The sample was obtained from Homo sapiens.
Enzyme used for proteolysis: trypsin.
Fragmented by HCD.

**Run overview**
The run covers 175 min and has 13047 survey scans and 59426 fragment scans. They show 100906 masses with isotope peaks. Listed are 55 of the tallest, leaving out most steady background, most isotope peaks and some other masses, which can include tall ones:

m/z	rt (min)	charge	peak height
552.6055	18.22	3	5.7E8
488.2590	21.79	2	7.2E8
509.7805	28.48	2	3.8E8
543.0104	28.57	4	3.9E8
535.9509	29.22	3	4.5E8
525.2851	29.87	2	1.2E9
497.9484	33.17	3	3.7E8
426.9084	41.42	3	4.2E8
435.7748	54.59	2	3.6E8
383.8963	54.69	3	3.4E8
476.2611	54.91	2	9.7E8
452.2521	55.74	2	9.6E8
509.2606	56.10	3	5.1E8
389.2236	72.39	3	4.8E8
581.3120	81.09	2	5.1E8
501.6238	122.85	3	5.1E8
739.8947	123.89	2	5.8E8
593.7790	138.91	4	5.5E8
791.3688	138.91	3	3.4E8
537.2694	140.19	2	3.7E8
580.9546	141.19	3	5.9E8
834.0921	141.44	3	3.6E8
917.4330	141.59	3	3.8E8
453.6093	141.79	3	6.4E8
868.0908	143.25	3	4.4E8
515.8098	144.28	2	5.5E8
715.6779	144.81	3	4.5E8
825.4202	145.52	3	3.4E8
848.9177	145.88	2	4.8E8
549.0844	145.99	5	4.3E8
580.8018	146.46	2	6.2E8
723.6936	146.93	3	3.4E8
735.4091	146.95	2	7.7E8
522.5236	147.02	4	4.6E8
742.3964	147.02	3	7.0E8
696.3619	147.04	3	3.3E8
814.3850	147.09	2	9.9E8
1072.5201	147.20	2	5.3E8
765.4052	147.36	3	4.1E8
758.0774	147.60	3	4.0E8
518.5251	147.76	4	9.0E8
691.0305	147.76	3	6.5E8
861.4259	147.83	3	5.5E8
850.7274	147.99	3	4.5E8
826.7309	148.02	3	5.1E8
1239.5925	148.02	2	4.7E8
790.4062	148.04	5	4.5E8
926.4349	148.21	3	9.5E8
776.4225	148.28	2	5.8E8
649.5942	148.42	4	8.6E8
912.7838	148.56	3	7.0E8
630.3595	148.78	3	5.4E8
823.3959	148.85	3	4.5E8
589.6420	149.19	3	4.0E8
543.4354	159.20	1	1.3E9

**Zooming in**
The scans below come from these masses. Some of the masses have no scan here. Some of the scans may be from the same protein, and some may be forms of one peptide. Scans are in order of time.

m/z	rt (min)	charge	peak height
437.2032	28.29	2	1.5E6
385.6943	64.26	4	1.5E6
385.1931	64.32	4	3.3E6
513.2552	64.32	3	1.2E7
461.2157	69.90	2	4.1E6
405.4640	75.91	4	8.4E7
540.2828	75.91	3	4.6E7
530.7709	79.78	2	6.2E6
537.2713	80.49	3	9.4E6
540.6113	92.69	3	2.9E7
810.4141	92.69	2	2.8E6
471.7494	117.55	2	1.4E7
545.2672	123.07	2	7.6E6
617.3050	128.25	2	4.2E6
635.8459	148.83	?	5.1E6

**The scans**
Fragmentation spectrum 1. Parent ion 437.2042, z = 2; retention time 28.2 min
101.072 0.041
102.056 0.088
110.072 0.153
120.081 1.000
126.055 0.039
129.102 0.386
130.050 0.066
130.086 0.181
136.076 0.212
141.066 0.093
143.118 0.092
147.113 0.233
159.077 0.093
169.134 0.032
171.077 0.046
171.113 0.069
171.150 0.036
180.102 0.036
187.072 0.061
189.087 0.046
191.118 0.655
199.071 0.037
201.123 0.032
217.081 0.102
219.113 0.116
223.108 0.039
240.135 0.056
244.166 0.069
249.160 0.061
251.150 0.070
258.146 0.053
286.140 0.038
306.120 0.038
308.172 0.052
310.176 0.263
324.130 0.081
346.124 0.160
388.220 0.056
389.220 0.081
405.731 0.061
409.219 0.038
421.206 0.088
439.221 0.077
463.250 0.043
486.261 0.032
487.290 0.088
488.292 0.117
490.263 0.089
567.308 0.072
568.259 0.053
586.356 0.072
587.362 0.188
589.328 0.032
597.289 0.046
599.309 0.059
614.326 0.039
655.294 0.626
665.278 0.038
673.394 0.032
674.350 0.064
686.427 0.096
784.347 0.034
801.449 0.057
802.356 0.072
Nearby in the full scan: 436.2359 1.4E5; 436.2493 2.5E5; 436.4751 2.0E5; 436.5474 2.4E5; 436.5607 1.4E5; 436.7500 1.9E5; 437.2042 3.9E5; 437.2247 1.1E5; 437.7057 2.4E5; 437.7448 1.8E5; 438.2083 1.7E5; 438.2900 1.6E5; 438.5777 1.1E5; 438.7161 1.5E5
Ion assignments:
mz,ion
147.11,y1
310.18,y2
439.22,y3
568.26,y4
655.29,y5
802.36,y6
219.11,b2
129.10,y1-18
130.09,y1-17
421.21,y3-18
784.35,y6-18
191.12,a2
189.09,int SE-28
199.07,int SE-18
217.08,int SE
346.12,int SEE
102.06,immonium E
120.08,immonium F
136.08,immonium Y
Peptide candidates:
* AFSEEYK (prob. 99%)

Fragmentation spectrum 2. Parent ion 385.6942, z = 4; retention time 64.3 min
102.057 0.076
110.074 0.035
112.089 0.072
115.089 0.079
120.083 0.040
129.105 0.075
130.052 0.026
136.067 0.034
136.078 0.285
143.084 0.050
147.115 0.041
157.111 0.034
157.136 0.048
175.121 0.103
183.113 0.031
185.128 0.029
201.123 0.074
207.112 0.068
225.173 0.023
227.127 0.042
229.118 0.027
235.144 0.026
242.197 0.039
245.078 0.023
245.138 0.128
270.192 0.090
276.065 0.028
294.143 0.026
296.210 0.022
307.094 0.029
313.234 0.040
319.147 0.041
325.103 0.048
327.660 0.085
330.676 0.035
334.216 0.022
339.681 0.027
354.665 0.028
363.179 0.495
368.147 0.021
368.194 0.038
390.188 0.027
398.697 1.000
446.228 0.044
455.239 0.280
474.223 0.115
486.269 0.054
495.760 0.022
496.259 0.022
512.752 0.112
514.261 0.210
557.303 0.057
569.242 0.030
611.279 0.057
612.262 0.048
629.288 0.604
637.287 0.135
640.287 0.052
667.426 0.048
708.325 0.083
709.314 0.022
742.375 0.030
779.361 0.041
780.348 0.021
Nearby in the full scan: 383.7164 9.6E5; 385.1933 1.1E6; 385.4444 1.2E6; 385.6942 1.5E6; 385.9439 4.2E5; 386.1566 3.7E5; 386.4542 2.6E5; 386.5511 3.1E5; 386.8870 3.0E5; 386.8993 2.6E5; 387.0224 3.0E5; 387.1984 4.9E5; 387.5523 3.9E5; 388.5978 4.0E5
Ion assignments:
mz,ion
175.12,y1
327.66,y4(2+)
363.18,y5(2+)
398.70,y6(2+)
455.24,y7(2+)
512.75,y8(2+)
270.19,b2
514.26,b4
629.29,b5
742.38,b6
474.22,y3-17
637.29,y4-17
319.15,y4-17(2+)
708.33,y5-17
354.67,y5-17(2+)
779.36,y6-17
390.19,y6-17(2+)
368.19,b3-17
611.28,b5-18
612.26,b5-17
242.20,a2
486.27,a4
185.13,int LA
201.12,int LD-28
229.12,int LD
245.08,int DE
Peptide candidates:
* RLDEDLAAYC(+57.02)RR picked at isotope +2 (prob. 99%)

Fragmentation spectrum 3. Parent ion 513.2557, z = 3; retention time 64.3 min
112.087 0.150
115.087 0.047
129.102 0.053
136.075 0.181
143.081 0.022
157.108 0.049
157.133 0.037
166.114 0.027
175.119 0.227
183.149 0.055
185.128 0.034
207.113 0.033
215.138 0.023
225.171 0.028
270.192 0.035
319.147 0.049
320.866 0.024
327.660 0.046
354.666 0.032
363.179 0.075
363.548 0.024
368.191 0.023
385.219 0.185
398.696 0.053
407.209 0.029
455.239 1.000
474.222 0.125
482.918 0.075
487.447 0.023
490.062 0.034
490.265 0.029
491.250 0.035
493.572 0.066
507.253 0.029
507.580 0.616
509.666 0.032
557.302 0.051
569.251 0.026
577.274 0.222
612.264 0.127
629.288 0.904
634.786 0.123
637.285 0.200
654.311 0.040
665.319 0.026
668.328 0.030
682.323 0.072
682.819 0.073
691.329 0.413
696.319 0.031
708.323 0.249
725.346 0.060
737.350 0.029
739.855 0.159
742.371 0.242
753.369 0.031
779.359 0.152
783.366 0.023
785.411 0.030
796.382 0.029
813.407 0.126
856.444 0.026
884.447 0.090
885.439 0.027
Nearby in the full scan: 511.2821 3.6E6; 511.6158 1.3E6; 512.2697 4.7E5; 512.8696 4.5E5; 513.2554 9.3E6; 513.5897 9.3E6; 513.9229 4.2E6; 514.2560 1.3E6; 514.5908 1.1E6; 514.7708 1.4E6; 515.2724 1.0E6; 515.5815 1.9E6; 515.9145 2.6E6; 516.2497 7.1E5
Ion assignments:
mz,ion
175.12,y1
166.11,y2(2+)
491.25,y3
654.31,y4
327.66,y4(2+)
725.35,y5
363.18,y5(2+)
796.38,y6
398.70,y6(2+)
455.24,y7(2+)
577.27,y9(2+)
634.79,y10(2+)
691.33,y11(2+)
270.19,b2
385.22,b3
629.29,b5
742.37,b6
813.41,b7
407.21,b7(2+)
884.45,b8
682.32,b11(2+)
157.11,y1-18
474.22,y3-17
637.29,y4-17
319.15,y4-17(2+)
708.32,y5-17
354.67,y5-17(2+)
779.36,y6-17
682.82,y11-17(2+)
368.19,b3-17
612.26,b5-17
785.41,a7
507.25,precursor-18(3+)
507.58,precursor-17(3+)
115.09,int AA-28
143.08,int AA
157.13,int LA-28
185.13,int LA
112.09,immonium R-17
136.08,immonium Y
Peptide candidates:
* RLDEDLAAYC(+57.02)RR (prob. 99%)

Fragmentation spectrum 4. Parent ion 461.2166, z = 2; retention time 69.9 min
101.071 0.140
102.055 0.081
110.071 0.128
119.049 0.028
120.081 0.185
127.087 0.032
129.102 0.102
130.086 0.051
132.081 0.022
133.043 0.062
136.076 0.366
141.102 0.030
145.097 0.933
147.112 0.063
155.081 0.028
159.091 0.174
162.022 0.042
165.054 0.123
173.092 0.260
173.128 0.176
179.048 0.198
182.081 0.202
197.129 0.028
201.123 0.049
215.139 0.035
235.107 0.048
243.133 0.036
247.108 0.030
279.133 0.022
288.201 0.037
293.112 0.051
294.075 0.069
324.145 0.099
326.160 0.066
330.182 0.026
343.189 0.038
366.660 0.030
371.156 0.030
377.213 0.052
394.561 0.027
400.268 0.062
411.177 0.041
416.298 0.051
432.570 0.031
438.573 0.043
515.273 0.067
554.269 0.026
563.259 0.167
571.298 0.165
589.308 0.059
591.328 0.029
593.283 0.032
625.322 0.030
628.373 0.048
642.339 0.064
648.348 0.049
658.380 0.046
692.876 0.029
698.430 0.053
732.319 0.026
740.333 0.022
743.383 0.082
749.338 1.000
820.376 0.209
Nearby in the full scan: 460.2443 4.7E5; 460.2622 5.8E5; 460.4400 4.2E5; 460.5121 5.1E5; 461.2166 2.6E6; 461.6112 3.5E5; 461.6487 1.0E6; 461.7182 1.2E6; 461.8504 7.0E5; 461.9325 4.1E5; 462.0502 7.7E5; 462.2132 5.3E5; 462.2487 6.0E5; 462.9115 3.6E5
Ion assignments:
mz,ion
179.05,y1
294.08,y2
563.26,y4
749.34,y5
820.38,y6
173.09,b2
515.27,b4
743.38,b6
732.32,y5-17
366.66,y5-17(2+)
155.08,b2-18
145.10,a2
343.19,int WR
571.30,int WRLD
133.04,immonium C(cam)
159.09,immonium W
Peptide candidates:
* TAWRLDC(+57.02) (prob. 99%)

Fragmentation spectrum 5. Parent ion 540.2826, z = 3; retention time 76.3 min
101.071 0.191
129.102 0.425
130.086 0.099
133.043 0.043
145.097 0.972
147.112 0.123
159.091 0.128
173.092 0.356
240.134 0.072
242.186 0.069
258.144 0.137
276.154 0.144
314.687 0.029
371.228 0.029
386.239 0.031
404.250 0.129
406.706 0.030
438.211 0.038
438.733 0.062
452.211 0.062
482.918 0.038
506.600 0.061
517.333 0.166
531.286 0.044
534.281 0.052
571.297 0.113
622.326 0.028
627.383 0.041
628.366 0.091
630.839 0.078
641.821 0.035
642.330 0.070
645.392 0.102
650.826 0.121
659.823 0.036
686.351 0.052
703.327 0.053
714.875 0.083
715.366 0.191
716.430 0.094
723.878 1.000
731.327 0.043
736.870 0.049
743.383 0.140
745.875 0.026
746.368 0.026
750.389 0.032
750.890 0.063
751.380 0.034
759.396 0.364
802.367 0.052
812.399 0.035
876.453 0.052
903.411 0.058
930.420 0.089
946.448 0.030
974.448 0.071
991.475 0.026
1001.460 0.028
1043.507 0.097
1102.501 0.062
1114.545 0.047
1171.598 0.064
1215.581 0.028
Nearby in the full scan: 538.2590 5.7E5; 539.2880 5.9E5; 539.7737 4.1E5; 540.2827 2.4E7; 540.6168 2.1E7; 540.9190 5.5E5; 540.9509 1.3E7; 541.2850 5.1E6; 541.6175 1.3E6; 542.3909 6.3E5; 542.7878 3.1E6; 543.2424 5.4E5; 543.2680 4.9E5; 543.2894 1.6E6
Relative to scan 4, the neutral mass is about 697.41 Da heavier. Recurring here: that scan's b2 and b6. Shifted by that mass: that scan's y1 to 876.45 (y7 here), y2 to 991.48 (y8 here).
Ion assignments:
mz,ion
147.11,y1
276.15,y2
404.25,y3
517.33,y4
645.39,y5
716.43,y6
876.45,y7
438.73,y7(2+)
991.48,y8
630.84,y10(2+)
723.88,y11(2+)
482.92,y11(3+)
759.40,y12(2+)
506.60,y12(3+)
173.09,b2
743.38,b6
903.41,b7
452.21,b7(2+)
974.45,b8
1102.50,b9
1215.58,b10
736.87,b12(2+)
129.10,y1-18
130.09,y1-17
258.14,y2-18
386.24,y3-18
627.38,y5-18
622.33,y10-17(2+)
714.88,y11-18(2+)
715.37,y11-17(2+)
750.39,y12-18(2+)
750.89,y12-17(2+)
145.10,a2
946.45,a8
534.28,precursor-18(3+)
242.19,int LK
371.23,int LKE
571.30,int WRLD
101.07,immonium Q
133.04,immonium C(cam)
159.09,immonium W
Peptide candidates:
* TAWRLDC(+57.02)AQLKEK (prob. 98%)

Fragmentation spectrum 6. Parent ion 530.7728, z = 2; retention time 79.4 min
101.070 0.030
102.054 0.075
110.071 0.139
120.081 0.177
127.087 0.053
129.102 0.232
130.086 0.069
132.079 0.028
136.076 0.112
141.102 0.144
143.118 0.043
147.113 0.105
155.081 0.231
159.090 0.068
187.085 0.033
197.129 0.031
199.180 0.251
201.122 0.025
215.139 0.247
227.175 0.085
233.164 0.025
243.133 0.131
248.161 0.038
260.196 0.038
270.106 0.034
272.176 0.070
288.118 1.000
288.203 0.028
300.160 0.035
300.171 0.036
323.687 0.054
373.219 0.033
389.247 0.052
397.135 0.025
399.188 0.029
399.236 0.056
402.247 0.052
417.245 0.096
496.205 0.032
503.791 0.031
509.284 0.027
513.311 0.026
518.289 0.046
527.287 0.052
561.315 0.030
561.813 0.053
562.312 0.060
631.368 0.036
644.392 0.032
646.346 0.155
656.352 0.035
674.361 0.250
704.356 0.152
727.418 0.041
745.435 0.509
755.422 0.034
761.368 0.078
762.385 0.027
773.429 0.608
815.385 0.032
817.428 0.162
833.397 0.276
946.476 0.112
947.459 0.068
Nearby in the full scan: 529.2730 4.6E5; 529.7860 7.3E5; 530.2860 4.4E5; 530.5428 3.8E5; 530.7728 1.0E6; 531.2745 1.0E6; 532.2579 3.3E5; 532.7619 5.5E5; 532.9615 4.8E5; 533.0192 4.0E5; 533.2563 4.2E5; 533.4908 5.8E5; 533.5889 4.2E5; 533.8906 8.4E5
Ion assignments:
mz,ion
288.12,y3
243.13,b2
399.24,b3
527.29,b4
674.36,b5
773.43,b6
270.11,y3-18
509.28,b4-18
656.35,b5-18
755.42,b6-18
102.05,a1
215.14,a2
745.44,a6
101.07,immonium Q
120.08,immonium F
Peptide candidates:
* ELRQFVPGD (prob. 98%)

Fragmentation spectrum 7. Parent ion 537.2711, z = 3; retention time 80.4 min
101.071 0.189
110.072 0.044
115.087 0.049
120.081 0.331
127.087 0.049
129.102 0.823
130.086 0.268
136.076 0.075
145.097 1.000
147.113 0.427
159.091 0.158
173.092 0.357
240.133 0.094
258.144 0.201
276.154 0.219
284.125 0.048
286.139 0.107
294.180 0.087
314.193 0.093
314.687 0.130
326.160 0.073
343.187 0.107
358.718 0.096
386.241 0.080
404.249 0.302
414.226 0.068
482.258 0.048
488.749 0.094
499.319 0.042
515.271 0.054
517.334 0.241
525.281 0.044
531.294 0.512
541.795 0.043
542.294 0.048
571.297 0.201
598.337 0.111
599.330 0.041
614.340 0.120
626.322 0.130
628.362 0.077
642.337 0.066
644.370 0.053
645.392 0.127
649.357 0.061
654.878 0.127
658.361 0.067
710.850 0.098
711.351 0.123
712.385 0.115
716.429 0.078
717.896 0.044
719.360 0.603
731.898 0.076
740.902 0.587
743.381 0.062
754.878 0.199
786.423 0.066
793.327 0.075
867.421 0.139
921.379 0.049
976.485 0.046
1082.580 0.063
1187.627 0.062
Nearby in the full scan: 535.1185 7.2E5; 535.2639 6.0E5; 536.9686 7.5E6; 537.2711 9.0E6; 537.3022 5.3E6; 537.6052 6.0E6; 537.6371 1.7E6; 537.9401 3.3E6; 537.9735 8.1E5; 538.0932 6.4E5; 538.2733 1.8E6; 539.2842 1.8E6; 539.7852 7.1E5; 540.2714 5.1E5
Relative to scan 5, the neutral mass is about 9.03 Da lighter. Shared peaks include that scan's b2, b6, y1, y2, y3, y4, y5 and y6. Moved by the same mass, divided by the ion's charge: scan 5's y7 to 867.42, y10(2+) to 626.32, y11(2+) to 719.36, y12(2+) to 754.88.
Ion assignments:
mz,ion
147.11,y1
276.15,y2
404.25,y3
517.33,y4
645.39,y5
716.43,y6
358.72,y6(2+)
867.42,y7
626.32,y10(2+)
719.36,y11(2+)
754.88,y12(2+)
173.09,b2
515.27,b4
743.38,b6
129.10,y1-18
130.09,y1-17
258.14,y2-18
386.24,y3-18
499.32,y4-18
314.19,y5-18(2+)
710.85,y11-17(2+)
145.10,a2
343.19,int WR
414.23,int AWR
571.30,int WRLD
101.07,immonium Q
159.09,immonium W
711.35,y11-17(2+) iso1
Peptide candidates:
* TAWRLDC(+47.98)AQLKEK (prob. 90%)

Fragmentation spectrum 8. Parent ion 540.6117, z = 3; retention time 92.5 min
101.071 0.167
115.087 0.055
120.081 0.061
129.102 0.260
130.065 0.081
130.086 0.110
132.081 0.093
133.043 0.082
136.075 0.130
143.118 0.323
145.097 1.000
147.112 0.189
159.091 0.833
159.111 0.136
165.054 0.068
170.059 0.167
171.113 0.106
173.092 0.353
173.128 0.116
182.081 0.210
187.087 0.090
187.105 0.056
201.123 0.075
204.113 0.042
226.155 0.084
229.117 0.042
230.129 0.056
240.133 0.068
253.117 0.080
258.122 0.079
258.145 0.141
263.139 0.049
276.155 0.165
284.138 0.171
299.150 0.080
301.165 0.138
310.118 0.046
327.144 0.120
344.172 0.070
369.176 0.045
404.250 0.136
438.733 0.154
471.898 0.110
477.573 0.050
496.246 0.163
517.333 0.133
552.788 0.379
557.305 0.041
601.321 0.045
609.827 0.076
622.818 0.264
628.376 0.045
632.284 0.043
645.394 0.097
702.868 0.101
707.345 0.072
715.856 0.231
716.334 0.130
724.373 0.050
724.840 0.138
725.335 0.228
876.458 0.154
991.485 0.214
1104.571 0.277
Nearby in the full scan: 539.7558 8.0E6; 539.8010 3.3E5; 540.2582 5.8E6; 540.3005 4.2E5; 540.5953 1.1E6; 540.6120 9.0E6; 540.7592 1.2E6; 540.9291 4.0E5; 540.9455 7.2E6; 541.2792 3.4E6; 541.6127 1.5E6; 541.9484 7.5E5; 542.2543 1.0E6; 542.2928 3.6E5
Relative to scan 5, this peptide measures about 0.99 Da heavier. Recurring here: scan 5's y1, y2, y3, y4, y5, y7, y7(2+) and y8. Moved by the same mass, divided by the ion's charge: scan 5's y11(2+) to 724.37.
Ion assignments:
mz,ion
147.11,y1
276.16,y2
404.25,y3
517.33,y4
645.39,y5
876.46,y7
438.73,y7(2+)
991.49,y8
496.25,y8(2+)
1104.57,y9
552.79,y9(2+)
724.37,y11(2+)
173.09,b2
129.10,y1-18
130.09,y1-17
258.15,y2-18
622.82,y10-17(2+)
715.86,y11-17(2+)
145.10,a2
201.12,int LD-28
229.12,int LD
230.13,int AW-28
258.12,int AW
344.17,int WR(+0.98)
101.07,immonium Q
133.04,immonium C(cam)
159.09,immonium W
Peptide candidates:
* TAWR(+0.98)LDC(+57.02)AQLKEK (prob. 90%)

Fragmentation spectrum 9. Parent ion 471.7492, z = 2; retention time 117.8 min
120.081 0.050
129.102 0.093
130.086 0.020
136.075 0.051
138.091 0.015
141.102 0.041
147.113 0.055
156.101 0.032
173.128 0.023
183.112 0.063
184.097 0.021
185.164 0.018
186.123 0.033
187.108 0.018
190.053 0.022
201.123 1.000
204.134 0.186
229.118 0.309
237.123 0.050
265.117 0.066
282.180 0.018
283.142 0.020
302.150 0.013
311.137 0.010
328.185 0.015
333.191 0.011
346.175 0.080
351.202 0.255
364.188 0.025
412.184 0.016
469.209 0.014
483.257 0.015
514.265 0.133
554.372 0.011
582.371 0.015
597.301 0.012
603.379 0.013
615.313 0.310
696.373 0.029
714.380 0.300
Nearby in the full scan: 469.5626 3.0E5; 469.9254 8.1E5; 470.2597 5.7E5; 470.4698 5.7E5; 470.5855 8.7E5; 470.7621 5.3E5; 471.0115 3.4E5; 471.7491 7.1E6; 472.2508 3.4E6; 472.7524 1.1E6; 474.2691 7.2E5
Ion assignments:
mz,ion
147.11,y1
204.13,y2
351.20,y3
514.27,y4
615.31,y5
714.38,y6
229.12,b2
328.19,b3
129.10,y1-18
130.09,y1-17
186.12,y2-18
187.11,y2-17
333.19,y3-18
597.30,y5-18
696.37,y6-18
201.12,a2
237.12,int TY-28
265.12,int TY
283.14,int YF-28
311.14,int YF
346.18,int VTY-18
364.19,int VTY
412.18,int TYF
469.21,int TYFG
120.08,immonium F
136.08,immonium Y
Peptide candidates:
* DLVTYFGK (prob. 99%)

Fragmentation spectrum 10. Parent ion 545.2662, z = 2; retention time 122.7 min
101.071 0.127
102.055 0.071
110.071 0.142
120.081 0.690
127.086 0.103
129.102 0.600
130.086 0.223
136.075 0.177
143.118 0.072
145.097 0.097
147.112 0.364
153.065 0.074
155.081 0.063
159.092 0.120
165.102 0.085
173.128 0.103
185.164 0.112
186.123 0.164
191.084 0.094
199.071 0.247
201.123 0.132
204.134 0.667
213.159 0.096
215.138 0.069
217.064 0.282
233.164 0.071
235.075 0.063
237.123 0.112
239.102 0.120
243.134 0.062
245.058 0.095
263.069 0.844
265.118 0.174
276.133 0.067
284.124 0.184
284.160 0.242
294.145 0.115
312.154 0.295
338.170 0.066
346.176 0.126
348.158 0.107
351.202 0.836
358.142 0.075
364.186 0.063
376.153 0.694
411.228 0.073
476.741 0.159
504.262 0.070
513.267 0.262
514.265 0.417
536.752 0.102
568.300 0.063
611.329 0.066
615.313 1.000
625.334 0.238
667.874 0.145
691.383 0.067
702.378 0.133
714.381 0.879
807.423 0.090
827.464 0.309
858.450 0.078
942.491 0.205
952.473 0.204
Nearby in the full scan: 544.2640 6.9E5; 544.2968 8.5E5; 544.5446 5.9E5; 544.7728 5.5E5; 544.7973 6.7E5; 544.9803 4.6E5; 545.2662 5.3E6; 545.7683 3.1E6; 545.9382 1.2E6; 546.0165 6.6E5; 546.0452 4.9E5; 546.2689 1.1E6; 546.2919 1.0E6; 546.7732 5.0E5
Compared with scan 9, this peptide measures about 147.03 Da heavier. Shared peaks include scan 9's y1, y2, y3, y4, y5 and y6. Shifted by that mass: that scan's b2 to 376.15 (b3 here).
Ion assignments:
mz,ion
147.11,y1
204.13,y2
351.20,y3
514.27,y4
615.31,y5
714.38,y6
827.46,y7
942.49,y8
263.07,b2
376.15,b3
129.10,y1-18
130.09,y1-17
186.12,y2-18
199.07,b2-64
245.06,b2-18
312.15,b3-64
358.14,b3-18
235.08,a2
348.16,a3
513.27,precursor-64(2+)
536.75,precursor-17(2+)
173.13,int VT-28
185.16,int LV-28
201.12,int VT
213.16,int LV
237.12,int TY-28
265.12,int TY
346.18,int VTY-18
364.19,int VTY
120.08,immonium F
136.08,immonium Y
Peptide candidates:
* M(+15.99)DLVTYFGK (prob. 99%)

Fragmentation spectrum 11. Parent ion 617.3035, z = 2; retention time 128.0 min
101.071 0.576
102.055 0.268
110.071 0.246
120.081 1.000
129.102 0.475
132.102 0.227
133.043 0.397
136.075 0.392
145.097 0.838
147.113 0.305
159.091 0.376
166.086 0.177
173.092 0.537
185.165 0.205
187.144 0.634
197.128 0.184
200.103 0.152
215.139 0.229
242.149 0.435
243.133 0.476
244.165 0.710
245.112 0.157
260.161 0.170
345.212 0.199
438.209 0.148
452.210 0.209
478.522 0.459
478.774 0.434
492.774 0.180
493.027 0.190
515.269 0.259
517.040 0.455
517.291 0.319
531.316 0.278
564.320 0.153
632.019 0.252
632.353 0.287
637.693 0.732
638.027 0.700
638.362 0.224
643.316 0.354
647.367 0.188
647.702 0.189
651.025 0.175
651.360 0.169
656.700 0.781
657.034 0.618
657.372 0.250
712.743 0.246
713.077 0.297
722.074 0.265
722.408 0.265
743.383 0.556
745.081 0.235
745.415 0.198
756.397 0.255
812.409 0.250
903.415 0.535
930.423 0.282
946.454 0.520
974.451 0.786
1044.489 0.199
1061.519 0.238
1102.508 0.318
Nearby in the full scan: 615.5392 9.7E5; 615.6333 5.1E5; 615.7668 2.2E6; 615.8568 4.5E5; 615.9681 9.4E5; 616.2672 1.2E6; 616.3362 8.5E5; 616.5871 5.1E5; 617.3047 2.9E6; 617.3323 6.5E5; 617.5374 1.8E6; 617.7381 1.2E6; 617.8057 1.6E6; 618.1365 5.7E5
Against scan 4, this peptide measures about 312.17 Da heavier. Recurring here: that scan's b2, b4 and b6. Shifted by that mass: scan 4's y5 to 1061.52 (y8 here).
Ion assignments:
mz,ion
132.10,y1
260.16,y2
1061.52,y8
173.09,b2
515.27,b4
743.38,b6
903.42,b7
452.21,b7(2+)
974.45,b8
1102.51,b9
242.15,y2-18
243.13,y2-17
1044.49,y8-17
145.10,a2
946.45,a8
101.07,immonium Q
133.04,immonium C(cam)
159.09,immonium W
Peptide candidates:
* TAWRLDC(+57.02)AQL (prob. 99%)

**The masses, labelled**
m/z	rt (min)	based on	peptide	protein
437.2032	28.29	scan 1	AFSEEYK	CNP
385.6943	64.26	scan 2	RLDEDLAAYC(+57.02)RR picked at isotope +2	CNP
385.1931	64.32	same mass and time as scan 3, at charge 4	RLDEDLAAYC(+57.02)RR	CNP
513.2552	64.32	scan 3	RLDEDLAAYC(+57.02)RR	CNP
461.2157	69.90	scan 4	TAWRLDC(+57.02)	CNP
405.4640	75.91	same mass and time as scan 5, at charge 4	TAWRLDC(+57.02)AQLKEK	CNP
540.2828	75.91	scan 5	TAWRLDC(+57.02)AQLKEK	CNP
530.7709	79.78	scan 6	ELRQFVPGD	CNP
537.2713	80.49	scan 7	TAWRLDC(+47.98)AQLKEK	CNP
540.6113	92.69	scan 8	TAWR(+0.98)LDC(+57.02)AQLKEK	CNP
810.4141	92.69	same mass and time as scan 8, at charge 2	TAWR(+0.98)LDC(+57.02)AQLKEK	CNP
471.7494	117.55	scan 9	DLVTYFGK	CNP
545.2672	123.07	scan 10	M(+15.99)DLVTYFGK	CNP
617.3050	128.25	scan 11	TAWRLDC(+57.02)AQL	CNP
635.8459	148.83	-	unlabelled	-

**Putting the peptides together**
- Scans 1, 2, 3, 4, 5, 6, 7, 8, 9, 10 and 11: 8 peptides of 2',3'-cyclic-nucleotide 3'-phosphodiesterase (CNP, P09543). These scans cover residues 95-113, 152-164, 222-230 and 236-244 of its 421 residues.